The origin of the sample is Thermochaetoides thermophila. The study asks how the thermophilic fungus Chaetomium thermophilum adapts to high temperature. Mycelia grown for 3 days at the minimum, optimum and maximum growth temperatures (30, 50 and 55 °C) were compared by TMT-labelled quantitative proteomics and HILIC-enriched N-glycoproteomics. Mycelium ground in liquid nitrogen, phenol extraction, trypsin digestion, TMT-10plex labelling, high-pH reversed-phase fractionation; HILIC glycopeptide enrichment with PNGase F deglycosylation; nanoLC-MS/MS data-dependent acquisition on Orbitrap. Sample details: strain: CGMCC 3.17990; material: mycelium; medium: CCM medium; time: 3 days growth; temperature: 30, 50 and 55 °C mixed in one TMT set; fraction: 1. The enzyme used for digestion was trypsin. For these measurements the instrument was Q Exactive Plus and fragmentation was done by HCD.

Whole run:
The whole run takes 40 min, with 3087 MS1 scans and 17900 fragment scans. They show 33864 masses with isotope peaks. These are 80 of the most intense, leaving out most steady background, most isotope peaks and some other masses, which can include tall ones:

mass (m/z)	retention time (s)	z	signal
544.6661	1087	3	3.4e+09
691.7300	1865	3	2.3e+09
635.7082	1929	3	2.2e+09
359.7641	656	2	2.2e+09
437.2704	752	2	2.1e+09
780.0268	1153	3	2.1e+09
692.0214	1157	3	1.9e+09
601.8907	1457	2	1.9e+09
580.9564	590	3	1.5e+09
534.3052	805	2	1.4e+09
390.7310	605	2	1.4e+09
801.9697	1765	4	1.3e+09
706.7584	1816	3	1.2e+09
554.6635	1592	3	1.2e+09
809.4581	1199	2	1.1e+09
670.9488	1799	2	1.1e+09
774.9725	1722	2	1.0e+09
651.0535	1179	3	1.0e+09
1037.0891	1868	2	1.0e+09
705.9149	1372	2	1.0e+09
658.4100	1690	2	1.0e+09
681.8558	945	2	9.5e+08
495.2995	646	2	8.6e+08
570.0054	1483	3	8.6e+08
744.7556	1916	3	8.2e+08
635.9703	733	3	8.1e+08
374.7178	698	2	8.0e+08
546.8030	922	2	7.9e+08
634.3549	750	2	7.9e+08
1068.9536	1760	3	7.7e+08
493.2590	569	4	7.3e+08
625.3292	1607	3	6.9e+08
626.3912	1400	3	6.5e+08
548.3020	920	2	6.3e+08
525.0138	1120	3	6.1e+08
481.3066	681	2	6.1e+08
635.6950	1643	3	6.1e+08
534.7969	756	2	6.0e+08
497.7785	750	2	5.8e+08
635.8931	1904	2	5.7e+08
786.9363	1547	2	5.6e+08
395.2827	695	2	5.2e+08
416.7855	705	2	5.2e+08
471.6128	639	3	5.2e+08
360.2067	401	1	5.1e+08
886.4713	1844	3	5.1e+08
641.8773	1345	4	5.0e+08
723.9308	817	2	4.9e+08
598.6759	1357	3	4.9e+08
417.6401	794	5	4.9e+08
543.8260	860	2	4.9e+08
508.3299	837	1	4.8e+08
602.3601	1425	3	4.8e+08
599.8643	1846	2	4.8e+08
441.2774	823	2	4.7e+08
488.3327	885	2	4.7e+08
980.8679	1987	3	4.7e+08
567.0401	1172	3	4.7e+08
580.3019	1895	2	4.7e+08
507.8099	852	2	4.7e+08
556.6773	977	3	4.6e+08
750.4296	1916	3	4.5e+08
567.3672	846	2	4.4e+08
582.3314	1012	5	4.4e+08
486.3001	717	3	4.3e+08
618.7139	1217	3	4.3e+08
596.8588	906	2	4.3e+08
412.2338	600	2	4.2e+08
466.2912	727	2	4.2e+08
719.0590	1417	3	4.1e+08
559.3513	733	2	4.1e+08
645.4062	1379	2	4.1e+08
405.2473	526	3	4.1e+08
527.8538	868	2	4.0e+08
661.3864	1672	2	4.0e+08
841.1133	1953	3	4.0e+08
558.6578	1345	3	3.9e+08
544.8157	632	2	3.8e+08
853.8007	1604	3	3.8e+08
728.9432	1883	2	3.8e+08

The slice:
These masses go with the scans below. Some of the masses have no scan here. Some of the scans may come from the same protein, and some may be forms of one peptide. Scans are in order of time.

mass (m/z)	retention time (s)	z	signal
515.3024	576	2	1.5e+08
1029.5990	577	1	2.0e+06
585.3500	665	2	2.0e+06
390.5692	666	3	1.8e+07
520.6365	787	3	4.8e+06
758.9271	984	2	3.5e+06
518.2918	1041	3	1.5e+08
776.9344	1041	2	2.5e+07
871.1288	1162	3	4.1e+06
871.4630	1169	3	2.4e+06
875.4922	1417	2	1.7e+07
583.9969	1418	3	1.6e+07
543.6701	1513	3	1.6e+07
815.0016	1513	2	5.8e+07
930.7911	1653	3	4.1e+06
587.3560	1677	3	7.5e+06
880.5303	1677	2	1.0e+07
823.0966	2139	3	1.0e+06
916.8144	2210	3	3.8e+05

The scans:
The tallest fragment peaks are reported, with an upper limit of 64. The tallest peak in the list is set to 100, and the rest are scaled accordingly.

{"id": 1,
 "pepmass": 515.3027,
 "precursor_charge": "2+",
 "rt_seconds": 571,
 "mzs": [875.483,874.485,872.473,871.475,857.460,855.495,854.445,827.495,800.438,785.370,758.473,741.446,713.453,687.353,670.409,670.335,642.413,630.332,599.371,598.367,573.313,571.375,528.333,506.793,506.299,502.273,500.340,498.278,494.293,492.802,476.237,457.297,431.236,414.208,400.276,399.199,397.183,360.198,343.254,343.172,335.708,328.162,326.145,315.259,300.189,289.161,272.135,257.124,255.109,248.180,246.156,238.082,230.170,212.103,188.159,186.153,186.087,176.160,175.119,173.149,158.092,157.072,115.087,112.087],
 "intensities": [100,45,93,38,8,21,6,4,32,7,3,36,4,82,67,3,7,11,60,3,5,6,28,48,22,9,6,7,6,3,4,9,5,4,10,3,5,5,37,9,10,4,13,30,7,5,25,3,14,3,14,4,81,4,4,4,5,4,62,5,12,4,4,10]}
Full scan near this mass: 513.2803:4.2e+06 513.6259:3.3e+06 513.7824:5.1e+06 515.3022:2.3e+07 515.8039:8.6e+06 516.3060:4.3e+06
Interpretation: (+229.16)-LGGAAAANR (0.99)
Fragment assignments: 112.087: immonium R-NH3 | 158.092: y1-NH3+ | 175.119: y1+ | 186.087: int(AN) | 230.170: cleaved tag | 257.124: int(AAN) | 272.135: y2-NH3+ | 289.161: y2+ | 315.259: a1+ | 328.162: int(AAAN) | 343.172: y3-NH3+ | 343.254: b1+ | 360.198: y3+ | 400.276: b2+ | 414.208: y4-NH3+ | 431.236: y4+ | 457.297: b3+ | 500.340: a4+ | 502.273: y5+ | 506.299: precursor-H2O++ | 506.793: precursor-NH3++ | 528.333: b4+ | 571.375: a5+ | 573.313: y6+ | 599.371: b5+ | 630.332: y7+ | 642.413: a6+ | 670.409: b6+ | 687.353: y8+ | 713.453: a7+ | 741.446: b7+ | 827.495: a8+ | 855.495: b8+

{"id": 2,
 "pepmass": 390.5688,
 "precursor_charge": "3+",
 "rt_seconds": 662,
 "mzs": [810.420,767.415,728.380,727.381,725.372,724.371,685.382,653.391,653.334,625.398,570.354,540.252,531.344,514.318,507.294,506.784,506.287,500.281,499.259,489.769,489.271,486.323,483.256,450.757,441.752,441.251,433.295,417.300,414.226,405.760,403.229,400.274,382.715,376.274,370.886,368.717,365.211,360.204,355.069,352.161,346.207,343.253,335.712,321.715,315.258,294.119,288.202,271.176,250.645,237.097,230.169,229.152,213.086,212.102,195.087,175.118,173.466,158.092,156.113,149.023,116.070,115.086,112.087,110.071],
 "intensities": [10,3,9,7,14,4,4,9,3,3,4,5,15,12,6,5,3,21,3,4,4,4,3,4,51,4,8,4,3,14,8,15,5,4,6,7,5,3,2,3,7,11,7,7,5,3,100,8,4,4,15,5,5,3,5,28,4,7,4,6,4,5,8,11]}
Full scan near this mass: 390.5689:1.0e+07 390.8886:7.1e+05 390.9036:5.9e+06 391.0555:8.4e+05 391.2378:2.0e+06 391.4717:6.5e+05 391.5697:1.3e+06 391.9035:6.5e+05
Interpretation: (+229.16)-LGNRPDLR (0.99)
Fragment assignments: 112.087: immonium R-NH3 | 158.092: y1-NH3+ | 175.118: y1+ | 213.086: int(PD) | 230.169: cleaved tag | 250.645: y4++ | 271.176: y2-NH3+ | 288.202: y2+ | 315.258: a1+ | 335.712: b4++ | 343.253: b1+ | 400.274: b2+ | 403.229: y3+ | 414.226: y7++ | 441.752: b6++ | 483.256: y4-NH3+ | 486.323: a3+ | 500.281: y4+ | 514.318: b3+ | 653.391: b4-NH3+ | 810.420: y7-NH3+

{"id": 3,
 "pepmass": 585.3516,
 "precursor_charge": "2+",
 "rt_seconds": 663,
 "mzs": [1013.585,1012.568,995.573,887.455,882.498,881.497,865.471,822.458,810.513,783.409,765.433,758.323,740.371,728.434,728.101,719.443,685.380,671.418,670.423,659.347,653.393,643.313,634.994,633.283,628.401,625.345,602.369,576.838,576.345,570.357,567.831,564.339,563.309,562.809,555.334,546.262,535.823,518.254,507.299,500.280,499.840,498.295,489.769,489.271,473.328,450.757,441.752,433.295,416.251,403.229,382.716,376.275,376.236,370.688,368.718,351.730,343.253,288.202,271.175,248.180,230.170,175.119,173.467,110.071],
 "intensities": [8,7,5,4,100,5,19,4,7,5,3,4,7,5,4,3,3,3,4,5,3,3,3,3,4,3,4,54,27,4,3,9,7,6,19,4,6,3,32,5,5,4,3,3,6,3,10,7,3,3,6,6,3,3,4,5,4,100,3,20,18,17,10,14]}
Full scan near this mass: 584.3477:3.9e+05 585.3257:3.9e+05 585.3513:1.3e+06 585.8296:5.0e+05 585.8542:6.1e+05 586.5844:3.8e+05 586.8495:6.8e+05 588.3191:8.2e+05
The same neutral mass as scan 2, in a different charge state and at about the same time. Recurring here: that scan's b1+, b6++, y1+, y2+, y3+ and y4+.
Interpretation: (+229.16)-LGNRPDLR (0.95)
Fragment assignments: 175.119: y1+ | 230.170: cleaved tag | 271.175: y2-NH3+ | 288.202: y2+ | 343.253: b1+ | 403.229: y3+ | 441.752: b6++ | 498.295: b7++ | 500.280: y4+ | 576.345: precursor-H2O++ | 576.838: precursor-NH3++ | 653.393: b4-NH3+ | 670.423: b4+ | 865.471: b6-NH3+ | 882.498: b6+ | 995.573: b7+

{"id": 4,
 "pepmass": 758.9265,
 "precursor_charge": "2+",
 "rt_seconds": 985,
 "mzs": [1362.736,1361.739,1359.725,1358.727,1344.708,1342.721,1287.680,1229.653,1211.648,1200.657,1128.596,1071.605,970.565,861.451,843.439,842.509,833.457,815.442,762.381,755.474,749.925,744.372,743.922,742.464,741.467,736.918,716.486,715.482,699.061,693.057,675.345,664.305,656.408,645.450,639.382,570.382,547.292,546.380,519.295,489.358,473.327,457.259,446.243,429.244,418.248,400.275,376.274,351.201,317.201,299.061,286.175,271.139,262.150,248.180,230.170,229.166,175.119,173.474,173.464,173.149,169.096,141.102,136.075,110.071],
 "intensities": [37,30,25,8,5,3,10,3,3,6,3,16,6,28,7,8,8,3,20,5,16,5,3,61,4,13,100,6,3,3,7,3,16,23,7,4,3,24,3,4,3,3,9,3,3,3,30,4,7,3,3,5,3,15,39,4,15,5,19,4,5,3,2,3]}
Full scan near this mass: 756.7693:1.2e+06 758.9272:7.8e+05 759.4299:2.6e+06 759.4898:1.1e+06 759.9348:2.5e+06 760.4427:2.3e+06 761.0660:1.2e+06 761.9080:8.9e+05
Interpretation: (+229.16)-SETQSVPIGTIR (0.99)
Fragment assignments: 175.119: y1+ | 230.170: cleaved tag | 317.201: b1+ | 418.248: a2+ | 429.244: y4-NH3+ | 446.243: b2+ | 519.295: a3+ | 547.292: b3+ | 639.382: y6-NH3+ | 656.408: y6+ | 675.345: b4+ | 744.372: b5-H2O+ | 749.925: precursor-H2O++ | 755.474: y7+ | 762.381: b5+ | 833.457: a6+ | 842.509: y8+ | 843.439: b6-H2O+ | 861.451: b6+ | 970.565: y9+ | 1128.596: b9+ | 1200.657: y11+ | 1211.648: b10-H2O+ | 1229.653: b10+

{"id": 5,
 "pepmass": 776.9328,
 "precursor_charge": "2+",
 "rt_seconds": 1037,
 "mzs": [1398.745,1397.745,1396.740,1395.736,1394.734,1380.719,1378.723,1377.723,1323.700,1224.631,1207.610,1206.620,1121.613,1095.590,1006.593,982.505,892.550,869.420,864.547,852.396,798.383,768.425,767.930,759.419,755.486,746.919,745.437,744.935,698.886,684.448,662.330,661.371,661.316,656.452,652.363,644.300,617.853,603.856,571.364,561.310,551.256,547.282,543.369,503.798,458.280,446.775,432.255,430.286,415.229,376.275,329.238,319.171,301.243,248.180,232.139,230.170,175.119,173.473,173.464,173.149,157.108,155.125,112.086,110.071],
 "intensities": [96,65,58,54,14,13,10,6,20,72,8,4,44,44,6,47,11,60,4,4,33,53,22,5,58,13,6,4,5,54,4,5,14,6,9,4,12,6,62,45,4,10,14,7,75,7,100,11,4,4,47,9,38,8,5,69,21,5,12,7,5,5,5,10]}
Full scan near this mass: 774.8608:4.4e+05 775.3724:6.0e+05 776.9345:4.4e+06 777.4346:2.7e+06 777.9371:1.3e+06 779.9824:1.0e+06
Interpretation: (+229.16)-VEIIAHNDLSGR (0.99)
Fragment assignments: 110.071: immonium H | 112.086: immonium R-NH3 | 157.108: y1-H2O+ | 175.119: y1+ | 230.170: cleaved tag | 232.139: y2+ | 301.243: a1+ | 319.171: y3+ | 329.238: b1+ | 415.229: y4-NH3+ | 430.286: a2+ | 432.255: y4+ | 446.775: b6++ | 458.280: b2+ | 503.798: b7++ | 543.369: a3+ | 547.282: y5+ | 561.310: b8++ | 571.364: b3+ | 617.853: b9++ | 644.300: y6-NH3+ | 652.363: b10-H2O++ | 656.452: a4+ | 661.371: b10++ | 684.448: b4+ | 755.486: b5+ | 767.930: precursor-H2O++ | 768.425: precursor-NH3++ | 798.383: y7+ | 852.396: y8-NH3+ | 864.547: a6+ | 869.420: y8+ | 892.550: b6+ | 982.505: y9+ | 1006.593: b7+ | 1095.590: y10+ | 1121.613: b8+ | 1206.620: y11-H2O+ | 1207.610: y11-NH3+ | 1224.631: y11+

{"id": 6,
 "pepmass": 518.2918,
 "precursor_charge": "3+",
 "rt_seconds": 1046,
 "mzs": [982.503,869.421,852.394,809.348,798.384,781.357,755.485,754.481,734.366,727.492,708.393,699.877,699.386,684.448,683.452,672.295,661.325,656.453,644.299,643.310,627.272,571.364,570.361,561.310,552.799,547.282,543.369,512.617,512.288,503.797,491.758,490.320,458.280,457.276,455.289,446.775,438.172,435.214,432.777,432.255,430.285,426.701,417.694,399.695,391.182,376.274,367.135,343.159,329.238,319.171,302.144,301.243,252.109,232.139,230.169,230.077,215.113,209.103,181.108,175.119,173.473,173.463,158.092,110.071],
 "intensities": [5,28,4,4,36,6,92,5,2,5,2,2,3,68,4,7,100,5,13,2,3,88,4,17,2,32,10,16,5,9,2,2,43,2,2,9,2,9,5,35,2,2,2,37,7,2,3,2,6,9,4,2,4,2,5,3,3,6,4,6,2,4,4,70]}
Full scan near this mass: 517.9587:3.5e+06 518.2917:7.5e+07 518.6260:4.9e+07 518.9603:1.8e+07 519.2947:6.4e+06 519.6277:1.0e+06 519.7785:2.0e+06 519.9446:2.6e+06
The same neutral mass as scan 5, at another charge and at about the same time. Shared peaks include that scan's y1+, y2+, y3+, y4+, y5+, y7+, y8+ and y9+.
Interpretation: (+229.16)-VEIIAHNDLSGR (0.99)
Fragment assignments: 110.071: immonium H | 158.092: y1-NH3+ | 175.119: y1+ | 181.108: int(AH-CO) | 209.103: int(AH) | 215.113: y2-NH3+ | 230.077: int(ND) | 230.169: cleaved tag | 232.139: y2+ | 252.109: int(HN) | 301.243: a1+ | 302.144: y3-NH3+ | 319.171: y3+ | 329.238: b1+ | 343.159: int(NDL) | 367.135: int(HND) | 391.182: y7-NH3++ | 399.695: y7++ | 426.701: y8-NH3++ | 430.285: a2+ | 432.255: y4+ | 435.214: y8++ | 438.172: int(AHND) | 446.775: b6++ | 458.280: b2+ | 491.758: y9++ | 503.797: b7++ | 512.288: precursor-H2O+++ | 512.617: precursor-NH3+++ | 543.369: a3+ | 547.282: y5+ | 552.799: b8-NH3++ | 561.310: b8++ | 571.364: b3+ | 643.310: y6-H2O+ | 644.299: y6-NH3+ | 656.453: a4+ | 661.325: y6+ | 684.448: b4+ | 727.492: a5+ | 755.485: b5+ | 781.357: y7-NH3+ | 798.384: y7+ | 852.394: y8-NH3+ | 869.421: y8+ | 982.503: y9+

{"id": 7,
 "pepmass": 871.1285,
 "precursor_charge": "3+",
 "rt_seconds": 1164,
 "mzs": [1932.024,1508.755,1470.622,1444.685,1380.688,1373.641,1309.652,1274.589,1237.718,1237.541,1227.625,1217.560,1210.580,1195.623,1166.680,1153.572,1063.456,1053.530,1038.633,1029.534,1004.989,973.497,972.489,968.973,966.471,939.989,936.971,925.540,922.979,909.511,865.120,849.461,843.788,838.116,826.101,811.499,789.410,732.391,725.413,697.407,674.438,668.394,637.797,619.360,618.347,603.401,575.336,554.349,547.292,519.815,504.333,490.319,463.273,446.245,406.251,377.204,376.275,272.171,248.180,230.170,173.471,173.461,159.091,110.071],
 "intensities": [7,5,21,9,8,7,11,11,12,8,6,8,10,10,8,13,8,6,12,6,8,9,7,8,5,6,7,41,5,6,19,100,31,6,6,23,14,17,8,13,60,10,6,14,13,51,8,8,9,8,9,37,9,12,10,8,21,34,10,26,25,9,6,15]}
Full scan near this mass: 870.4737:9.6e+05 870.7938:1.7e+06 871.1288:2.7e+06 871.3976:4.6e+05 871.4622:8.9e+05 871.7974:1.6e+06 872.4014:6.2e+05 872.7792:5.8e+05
Interpretation: (+229.16)-M(+15.99)LQNGPSEDGVAQINHAINK(+229.16) isolated at M+1 (0.99)
Fragment assignments: 110.071: immonium H | 230.170: cleaved tag | 376.275: y1+ | 377.204: b1+ | 406.251: y5++ | 463.273: y6++ | 490.319: y2+ | 519.815: y7++ | 554.349: b3-CH4SO+ | 575.336: y8-NH3++ | 603.401: y3+ | 618.347: b3+ | 619.360: y9++ | 668.394: b4-CH4SO+ | 674.438: y4+ | 697.407: y11++ | 725.413: b5-CH4SO+ | 732.391: b4+ | 789.410: b5+ | 811.499: y5+ | 849.461: precursor-CH4SO+++ | 865.120: precursor-NH3+++ | 925.540: y6+ | 939.989: y16++ | 968.973: b16++ | 973.497: b7+ | 1038.633: y7+ | 1153.572: b9-CH4SO+ | 1166.680: y8+ | 1210.580: b10-CH4SO+ | 1217.560: b9+ | 1237.718: y9+ | 1274.589: b10+ | 1309.652: b11-CH4SO+ | 1373.641: b11+ | 1380.688: b12-CH4SO+ | 1444.685: b12+ | 1508.755: b13-CH4SO+

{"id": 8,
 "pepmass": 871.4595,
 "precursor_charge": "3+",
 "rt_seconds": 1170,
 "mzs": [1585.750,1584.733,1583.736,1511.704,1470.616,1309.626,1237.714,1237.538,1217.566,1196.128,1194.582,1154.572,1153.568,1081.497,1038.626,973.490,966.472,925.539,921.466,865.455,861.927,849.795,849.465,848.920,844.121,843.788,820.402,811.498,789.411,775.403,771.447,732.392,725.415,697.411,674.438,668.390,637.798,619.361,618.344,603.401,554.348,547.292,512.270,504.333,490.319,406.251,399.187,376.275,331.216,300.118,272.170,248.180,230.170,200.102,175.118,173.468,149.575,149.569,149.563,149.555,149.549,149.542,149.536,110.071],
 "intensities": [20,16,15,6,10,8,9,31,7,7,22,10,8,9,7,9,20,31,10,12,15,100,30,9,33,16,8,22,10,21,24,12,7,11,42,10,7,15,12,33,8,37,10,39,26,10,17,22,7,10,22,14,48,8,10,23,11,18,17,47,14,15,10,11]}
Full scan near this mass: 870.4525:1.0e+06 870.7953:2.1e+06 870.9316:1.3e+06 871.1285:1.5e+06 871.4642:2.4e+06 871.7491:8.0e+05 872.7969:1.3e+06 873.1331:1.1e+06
Interpretation: (+229.16)-M(+15.99)LQNGPSEDGVAQINHAINK(+229.16) isolated at M+2 (0.99)
Fragment assignments: 110.071: immonium H | 230.170: cleaved tag | 376.275: y1+ | 406.251: y5++ | 490.319: y2+ | 554.348: b3-CH4SO+ | 603.401: y3+ | 618.344: b3+ | 619.361: y9++ | 668.390: b4-CH4SO+ | 674.438: y4+ | 697.411: y11++ | 725.415: b5-CH4SO+ | 732.392: b4+ | 789.411: b5+ | 811.498: y5+ | 849.465: precursor-CH4SO+++ | 849.795: precursor-CH4SO+++ M+1 | 925.539: y6+ | 973.490: b7+ | 1038.626: y7+ | 1153.568: b9-CH4SO+ | 1154.572: b9-CH4SO+ M+1 | 1217.566: b9+ | 1237.714: y9+

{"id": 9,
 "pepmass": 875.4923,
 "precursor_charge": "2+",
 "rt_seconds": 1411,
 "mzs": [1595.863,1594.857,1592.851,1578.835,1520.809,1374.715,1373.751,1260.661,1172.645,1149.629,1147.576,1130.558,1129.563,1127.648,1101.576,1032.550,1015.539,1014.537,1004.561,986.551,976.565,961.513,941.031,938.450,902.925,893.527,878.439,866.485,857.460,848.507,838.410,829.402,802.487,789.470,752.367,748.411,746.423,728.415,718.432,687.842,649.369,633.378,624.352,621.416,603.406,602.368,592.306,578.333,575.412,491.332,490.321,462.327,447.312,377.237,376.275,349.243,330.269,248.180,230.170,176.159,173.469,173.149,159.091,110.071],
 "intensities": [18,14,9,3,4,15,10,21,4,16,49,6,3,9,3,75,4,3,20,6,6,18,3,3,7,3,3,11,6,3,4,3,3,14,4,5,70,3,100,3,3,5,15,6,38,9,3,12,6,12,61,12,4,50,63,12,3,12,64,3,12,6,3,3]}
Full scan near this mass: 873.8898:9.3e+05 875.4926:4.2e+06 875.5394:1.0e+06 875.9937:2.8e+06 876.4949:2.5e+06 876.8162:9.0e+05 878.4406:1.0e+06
Interpretation: (+229.16)-FIIN(+0.98)ASQPASDK(+229.16) (0.99)
Fragment assignments: 230.170: cleaved tag | 349.243: a1+ | 376.275: y1+ | 377.237: b1+ | 462.327: a2+ | 490.321: b2+ | 575.412: a3+ | 578.333: y3+ | 603.406: b3+ | 649.369: y4+ | 718.432: b4+ | 728.415: y5-H2O+ | 746.423: y5+ | 789.470: b5+ | 857.460: y6-NH3+ | 866.485: precursor-H2O++ | 961.513: y7+ | 976.565: a7+ | 986.551: b7-H2O+ | 1004.561: b7+ | 1014.537: y8-H2O+ | 1015.539: y8-H2O+ M+1 | 1032.550: y8+ | 1129.563: y9-H2O+ | 1130.558: y9-NH3+ | 1147.576: y9+ | 1172.645: b9+ | 1260.661: y10+ | 1373.751: y11+ | 1374.715: b11+

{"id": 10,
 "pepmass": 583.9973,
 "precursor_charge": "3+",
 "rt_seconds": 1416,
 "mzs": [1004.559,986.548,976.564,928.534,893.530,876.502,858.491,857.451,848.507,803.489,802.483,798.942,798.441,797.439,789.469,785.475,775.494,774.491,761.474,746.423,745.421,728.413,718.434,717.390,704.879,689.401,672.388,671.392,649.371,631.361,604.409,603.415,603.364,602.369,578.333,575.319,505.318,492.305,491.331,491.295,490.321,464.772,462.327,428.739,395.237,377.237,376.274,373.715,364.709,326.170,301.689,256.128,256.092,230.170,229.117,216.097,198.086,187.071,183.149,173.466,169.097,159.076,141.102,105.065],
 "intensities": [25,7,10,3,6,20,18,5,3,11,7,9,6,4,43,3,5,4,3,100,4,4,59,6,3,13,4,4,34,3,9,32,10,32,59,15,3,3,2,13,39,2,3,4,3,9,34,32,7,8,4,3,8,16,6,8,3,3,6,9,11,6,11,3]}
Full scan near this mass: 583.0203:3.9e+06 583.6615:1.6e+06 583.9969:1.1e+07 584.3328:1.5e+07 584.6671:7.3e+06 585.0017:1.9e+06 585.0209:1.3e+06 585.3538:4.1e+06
The same neutral mass as scan 9, in a different charge state and at about the same time. The peaks in common include that scan's b2+, b4+, b5+, b7+, y1+, y3+, y4+ and y5+.
Interpretation: (+229.16)-FIIN(+0.98)ASQPASDK(+229.16) (0.99)
Fragment assignments: 141.102: int(PA-CO) | 159.076: int(AS) | 169.097: int(PA) | 187.071: int(N(+0.98)A) | 198.086: int(SQ-H2O) | 216.097: int(SQ) | 229.117: int(IN(+0.98)) | 230.170: cleaved tag | 256.128: int(PAS) | 364.709: y5-H2O++ | 373.715: y5++ | 376.274: y1+ | 377.237: b1+ | 428.739: y6-H2O++ | 462.327: a2+ | 490.321: b2+ | 578.333: y3+ | 631.361: y4-H2O+ | 649.371: y4+ | 718.434: b4+ | 728.413: y5-H2O+ | 746.423: y5+ | 761.474: a5+ | 789.469: b5+ | 848.507: a6+ | 857.451: y6-NH3+ | 858.491: b6-H2O+ | 876.502: b6+ | 976.564: a7+ | 986.548: b7-H2O+ | 1004.559: b7+

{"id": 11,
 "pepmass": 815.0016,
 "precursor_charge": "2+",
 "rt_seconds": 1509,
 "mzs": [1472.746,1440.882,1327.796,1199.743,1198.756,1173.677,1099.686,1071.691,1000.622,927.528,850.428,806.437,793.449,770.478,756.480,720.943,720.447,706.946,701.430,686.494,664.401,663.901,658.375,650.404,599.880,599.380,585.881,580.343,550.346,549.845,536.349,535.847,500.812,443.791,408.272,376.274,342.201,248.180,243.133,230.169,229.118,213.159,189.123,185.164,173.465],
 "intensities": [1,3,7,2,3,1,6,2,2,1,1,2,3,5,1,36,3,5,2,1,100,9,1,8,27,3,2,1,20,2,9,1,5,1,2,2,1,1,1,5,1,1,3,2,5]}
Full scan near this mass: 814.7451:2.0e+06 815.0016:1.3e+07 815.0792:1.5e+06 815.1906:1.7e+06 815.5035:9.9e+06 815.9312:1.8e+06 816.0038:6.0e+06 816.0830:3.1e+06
Interpretation: (+229.16)-VK(+229.16)EAGGVVELVA (0.99)
Fragment assignments: 185.164: int(LV-CO) | 189.123: y2+ | 213.159: int(LV) | 229.118: int(VE) | 230.169: cleaved tag | 243.133: int(EL) | 342.201: int(VEL) | 500.812: b6++ | 550.346: b7++ | 599.880: b8++ | 664.401: b9++ | 686.494: b2+ | 720.943: b10++ | 770.478: b11++ | 1000.622: b6+ | 1071.691: a7+ | 1099.686: b7+ | 1198.756: b8+ | 1327.796: b9+ | 1440.882: b10+

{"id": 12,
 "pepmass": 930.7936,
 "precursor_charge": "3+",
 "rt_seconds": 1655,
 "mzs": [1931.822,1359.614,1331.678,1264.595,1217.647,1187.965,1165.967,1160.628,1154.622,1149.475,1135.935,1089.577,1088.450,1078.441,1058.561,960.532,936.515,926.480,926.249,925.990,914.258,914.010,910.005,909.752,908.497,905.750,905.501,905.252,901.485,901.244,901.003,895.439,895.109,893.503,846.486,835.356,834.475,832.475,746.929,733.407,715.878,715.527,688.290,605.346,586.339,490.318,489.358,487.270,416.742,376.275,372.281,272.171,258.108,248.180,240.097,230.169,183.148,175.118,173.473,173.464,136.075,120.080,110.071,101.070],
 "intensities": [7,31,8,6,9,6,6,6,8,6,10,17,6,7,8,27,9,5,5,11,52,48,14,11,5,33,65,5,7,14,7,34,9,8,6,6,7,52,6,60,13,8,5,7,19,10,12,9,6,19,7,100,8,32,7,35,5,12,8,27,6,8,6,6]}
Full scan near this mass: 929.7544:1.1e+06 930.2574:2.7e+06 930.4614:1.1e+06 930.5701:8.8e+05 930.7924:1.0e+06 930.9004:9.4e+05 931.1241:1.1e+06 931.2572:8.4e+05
Interpretation: (+229.16)-QEVFVQEQNVPLANEFDADDPR isolated at M+1 (0.99)
Fragment assignments: 101.070: immonium Q | 120.080: immonium F | 175.118: y1+ | 230.169: cleaved tag | 272.171: y2+ | 487.270: b2+ | 586.339: b3+ | 688.290: y6+ | 733.407: b4+ | 832.475: b5+ | 835.356: y7+ | 960.532: b6+ | 1078.441: y9+ | 1089.577: b7+ | 1149.475: y10+ | 1331.678: b9+ | 1359.614: y12+

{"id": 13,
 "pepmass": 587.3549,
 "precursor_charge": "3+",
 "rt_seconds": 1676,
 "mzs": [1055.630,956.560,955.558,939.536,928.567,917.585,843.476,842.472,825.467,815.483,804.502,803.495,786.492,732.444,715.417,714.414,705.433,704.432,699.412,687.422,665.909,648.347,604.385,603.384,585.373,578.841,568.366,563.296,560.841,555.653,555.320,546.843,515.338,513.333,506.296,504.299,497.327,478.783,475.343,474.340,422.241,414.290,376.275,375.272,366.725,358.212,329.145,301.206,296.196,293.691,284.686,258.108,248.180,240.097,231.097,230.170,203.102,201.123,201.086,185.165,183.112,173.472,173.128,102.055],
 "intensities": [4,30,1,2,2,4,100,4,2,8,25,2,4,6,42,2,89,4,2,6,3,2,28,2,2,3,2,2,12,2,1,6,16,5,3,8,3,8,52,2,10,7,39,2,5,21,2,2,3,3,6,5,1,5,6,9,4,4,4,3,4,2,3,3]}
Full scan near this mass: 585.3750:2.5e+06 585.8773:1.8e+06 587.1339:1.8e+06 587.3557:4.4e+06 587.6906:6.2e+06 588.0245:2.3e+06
Interpretation: (+229.16)-AITAEQLVTEVK(+229.16) (0.99)
Fragment assignments: 102.055: immonium E | 173.128: int(VT-CO) | 183.112: int(VT-H2O) | 201.086: int(AE) | 201.123: int(VT) | 203.102: int(TE-CO) | 230.170: cleaved tag | 231.097: int(TE) | 240.097: int(EQ-H2O) | 258.108: int(EQ) | 293.691: y3-H2O++ | 301.206: b1+ | 329.145: int(AEQ) | 376.275: y1+ | 414.290: b2+ | 475.343: y2+ | 497.327: b3-H2O+ | 515.338: b3+ | 568.366: b4-H2O+ | 578.841: y8-H2O++ | 604.385: y3+ | 687.422: y4-H2O+ | 705.433: y4+ | 715.417: b5+ | 786.492: y5-H2O+ | 804.502: y5+ | 815.483: a6+ | 825.467: b6-H2O+ | 843.476: b6+ | 917.585: y6+ | 928.567: a7+ | 939.536: b7-NH3+ | 956.560: b7+ | 1055.630: b8+

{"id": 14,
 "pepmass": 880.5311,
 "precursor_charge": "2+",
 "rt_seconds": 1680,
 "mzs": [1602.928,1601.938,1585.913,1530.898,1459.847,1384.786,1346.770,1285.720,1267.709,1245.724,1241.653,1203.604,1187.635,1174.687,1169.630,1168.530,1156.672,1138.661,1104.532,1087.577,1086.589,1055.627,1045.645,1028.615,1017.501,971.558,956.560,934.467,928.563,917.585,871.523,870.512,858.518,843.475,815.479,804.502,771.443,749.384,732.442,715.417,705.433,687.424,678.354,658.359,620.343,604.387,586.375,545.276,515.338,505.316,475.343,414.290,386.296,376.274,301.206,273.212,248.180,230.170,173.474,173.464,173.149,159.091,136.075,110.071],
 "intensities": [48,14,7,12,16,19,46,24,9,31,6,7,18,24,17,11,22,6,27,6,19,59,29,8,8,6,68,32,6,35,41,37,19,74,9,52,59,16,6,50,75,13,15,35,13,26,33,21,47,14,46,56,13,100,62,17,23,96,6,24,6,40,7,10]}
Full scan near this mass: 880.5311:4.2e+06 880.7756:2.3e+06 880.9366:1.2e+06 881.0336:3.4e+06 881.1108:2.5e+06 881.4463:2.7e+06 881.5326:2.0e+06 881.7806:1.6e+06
Same neutral mass as scan 13, in a different charge state and at about the same time. The peaks in common include that scan's b7+, b8+, y1+, y2+, y3+, y4+, y5+ and y6+.
Interpretation: (+229.16)-AITAEQLVTEVK(+229.16) (0.99)
Fragment assignments: 230.170: cleaved tag | 273.212: a1+ | 301.206: b1+ | 376.274: y1+ | 386.296: a2+ | 414.290: b2+ | 475.343: y2+ | 515.338: b3+ | 586.375: b4+ | 604.387: y3+ | 687.424: y4-H2O+ | 705.433: y4+ | 715.417: b5+ | 804.502: y5+ | 815.479: a6+ | 843.475: b6+ | 871.523: precursor-H2O++ | 917.585: y6+ | 928.563: a7+ | 956.560: b7+ | 1028.615: y7-NH3+ | 1045.645: y7+ | 1055.627: b8+ | 1138.661: b9-H2O+ | 1156.672: b9+ | 1174.687: y8+ | 1245.724: y9+ | 1267.709: b10-H2O+ | 1285.720: b10+ | 1346.770: y10+ | 1384.786: b11+ | 1459.847: y11+

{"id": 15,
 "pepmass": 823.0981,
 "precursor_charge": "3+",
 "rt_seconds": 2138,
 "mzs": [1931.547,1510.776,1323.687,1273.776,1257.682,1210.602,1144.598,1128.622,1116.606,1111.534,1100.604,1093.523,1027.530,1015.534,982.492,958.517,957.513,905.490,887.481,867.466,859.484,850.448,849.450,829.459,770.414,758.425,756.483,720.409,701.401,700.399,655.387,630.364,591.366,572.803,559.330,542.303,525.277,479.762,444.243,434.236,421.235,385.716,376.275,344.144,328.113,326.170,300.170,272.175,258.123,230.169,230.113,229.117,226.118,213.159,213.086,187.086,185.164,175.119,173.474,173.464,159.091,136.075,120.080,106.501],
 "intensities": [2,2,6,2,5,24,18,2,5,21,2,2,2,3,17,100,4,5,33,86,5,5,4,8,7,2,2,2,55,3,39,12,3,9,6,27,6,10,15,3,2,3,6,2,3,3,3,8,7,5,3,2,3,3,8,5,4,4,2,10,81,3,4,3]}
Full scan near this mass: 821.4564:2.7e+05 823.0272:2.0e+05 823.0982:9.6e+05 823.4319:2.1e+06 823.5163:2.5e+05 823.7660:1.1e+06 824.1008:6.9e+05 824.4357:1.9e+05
Interpretation: (+229.16)-SLEAAWAWIVEDPDLPAAQR (0.99)
Fragment assignments: 159.091: immonium W | 175.119: y1+ | 185.164: int(IV-CO) | 213.086: int(DP) | 213.159: int(IV) | 229.117: int(VE) | 230.169: cleaved tag | 258.123: int(AW) | 272.175: int(WI-CO) | 300.170: int(WI) | 326.170: int(PDL) | 328.113: int(DPD) | 344.144: int(VED) | 434.236: y8++ | 525.277: y5-NH3+ | 542.303: y5+ | 559.330: b3+ | 630.364: b4+ | 655.387: y6+ | 701.401: b5+ | 770.414: y7+ | 849.450: y8-H2O+ | 850.448: y8-NH3+ | 859.484: a6+ | 867.466: y8+ | 887.481: b6+ | 958.517: b7+ | 982.492: y9+ | 1093.523: y10-H2O+ | 1111.534: y10+ | 1116.606: a8+ | 1144.598: b8+ | 1210.602: y11+ | 1257.682: b9+ | 1323.687: y12+

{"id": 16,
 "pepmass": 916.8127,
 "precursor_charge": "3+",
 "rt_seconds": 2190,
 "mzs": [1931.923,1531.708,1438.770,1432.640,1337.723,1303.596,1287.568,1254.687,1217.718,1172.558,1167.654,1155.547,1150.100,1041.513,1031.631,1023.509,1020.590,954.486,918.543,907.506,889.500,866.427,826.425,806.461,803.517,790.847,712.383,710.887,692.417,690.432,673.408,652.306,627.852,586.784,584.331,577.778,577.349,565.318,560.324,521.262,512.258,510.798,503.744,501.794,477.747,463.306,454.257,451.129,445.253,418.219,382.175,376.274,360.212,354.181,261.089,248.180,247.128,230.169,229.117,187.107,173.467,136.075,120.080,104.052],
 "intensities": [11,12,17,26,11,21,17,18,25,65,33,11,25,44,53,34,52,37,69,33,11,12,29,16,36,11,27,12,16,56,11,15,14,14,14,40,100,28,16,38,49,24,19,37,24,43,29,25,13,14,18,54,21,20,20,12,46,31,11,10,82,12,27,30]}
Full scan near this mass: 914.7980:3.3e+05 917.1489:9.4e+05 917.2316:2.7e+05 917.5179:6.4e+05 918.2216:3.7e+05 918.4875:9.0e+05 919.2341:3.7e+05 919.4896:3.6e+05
Interpretation: (+229.16)-TAYFNQSMMEVSVLDLLNSK(+229.16) (0.99)
Fragment assignments: 104.052: immonium M | 120.080: immonium F | 136.075: immonium Y | 187.107: int(VS) | 229.117: int(EV) | 230.169: cleaved tag | 261.089: int(ME) | 376.274: y1+ | 382.175: int(AYF) | 463.306: y2+ | 560.324: y3-NH3+ | 565.318: b3+ | 577.349: y3+ | 673.408: y4-NH3+ | 690.432: y4+ | 712.383: b4+ | 803.517: y5+ | 826.425: b5+ | 918.543: y6+ | 954.486: b6+ | 1023.509: b7-H2O+ | 1031.631: y7+ | 1041.513: b7+ | 1172.558: b8+ | 1217.718: y9+ | 1303.596: b9+ | 1432.640: b10+ | 1531.708: b11+

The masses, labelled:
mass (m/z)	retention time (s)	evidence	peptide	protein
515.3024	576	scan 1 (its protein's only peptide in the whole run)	(+229.16)-LGGAAAANR	CCHC-type domain-containing protein (G0S9U5) (rests on one peptide)
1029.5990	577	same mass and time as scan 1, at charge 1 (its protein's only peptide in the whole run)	(+229.16)-LGGAAAANR	CCHC-type domain-containing protein (G0S9U5) (rests on one peptide)
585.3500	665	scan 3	(+229.16)-LGNRPDLR	General negative regulator of transcription subunit 1 (G0SAL9)
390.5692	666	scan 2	(+229.16)-LGNRPDLR	General negative regulator of transcription subunit 1 (G0SAL9)
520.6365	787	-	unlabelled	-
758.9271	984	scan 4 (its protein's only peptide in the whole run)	(+229.16)-SETQSVPIGTIR	Glucosamine 6-phosphate N-acetyltransferase (G0S1Z1) (rests on one peptide)
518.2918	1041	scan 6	(+229.16)-VEIIAHNDLSGR	60S ribosomal protein L22-like protein (G0SDS8)
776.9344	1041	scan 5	(+229.16)-VEIIAHNDLSGR	60S ribosomal protein L22-like protein (G0SDS8)
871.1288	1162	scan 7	(+229.16)-M(+15.99)LQNGPSEDGVAQINHAINK(+229.16) isolated at M+1	General negative regulator of transcription subunit 1 (G0SAL9)
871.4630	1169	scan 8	(+229.16)-M(+15.99)LQNGPSEDGVAQINHAINK(+229.16) isolated at M+2	General negative regulator of transcription subunit 1 (G0SAL9)
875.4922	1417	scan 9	(+229.16)-FIIN(+0.98)ASQPASDK(+229.16)	60S ribosomal protein L22-like protein (G0SDS8)
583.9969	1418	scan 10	(+229.16)-FIIN(+0.98)ASQPASDK(+229.16)	60S ribosomal protein L22-like protein (G0SDS8)
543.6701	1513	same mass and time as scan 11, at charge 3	(+229.16)-VK(+229.16)EAGGVVELVA	Large ribosomal subunit protein uL15 (G0SGT6)
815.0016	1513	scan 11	(+229.16)-VK(+229.16)EAGGVVELVA	Large ribosomal subunit protein uL15 (G0SGT6)
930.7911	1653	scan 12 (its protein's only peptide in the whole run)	(+229.16)-QEVFVQEQNVPLANEFDADDPR isolated at M+1	Glucosamine 6-phosphate N-acetyltransferase (G0S1Z1) (rests on one peptide)
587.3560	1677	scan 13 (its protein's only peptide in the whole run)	(+229.16)-AITAEQLVTEVK(+229.16)	DNA/RNA-binding domain-containing protein (G0S1U8) (rests on one peptide)
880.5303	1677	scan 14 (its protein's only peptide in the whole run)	(+229.16)-AITAEQLVTEVK(+229.16)	DNA/RNA-binding domain-containing protein (G0S1U8) (rests on one peptide)
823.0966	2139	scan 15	(+229.16)-SLEAAWAWIVEDPDLPAAQR	General negative regulator of transcription subunit 1 (G0SAL9)
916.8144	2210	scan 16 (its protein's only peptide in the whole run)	(+229.16)-TAYFNQSMMEVSVLDLLNSK(+229.16)	Serine-threonine protein kinase-like protein (G0SFP5) (rests on one peptide)

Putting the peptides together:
- Scans 2, 3, 7, 8 and 15: 3 peptides of General negative regulator of transcription subunit 1 (CTHT_0042750, G0SAL9, Chaetomium thermophilum). These scans cover residues 185-192, 1634-1653 and 2006-2025 of its 2193 residues.
- Scans 4 and 12: 2 peptides of Glucosamine 6-phosphate N-acetyltransferase (CTHT_0015360, G0S1Z1, Chaetomium thermophilum). These scans cover residues 51-72 and 104-115 of its 324 residues.
- Scans 5, 6, 9 and 10: 2 peptides of 60S ribosomal protein L22-like protein (CTHT_0052850, G0SDS8, Chaetomium thermophilum). These scans cover residues 21-32 and 70-81 of its 127 residues.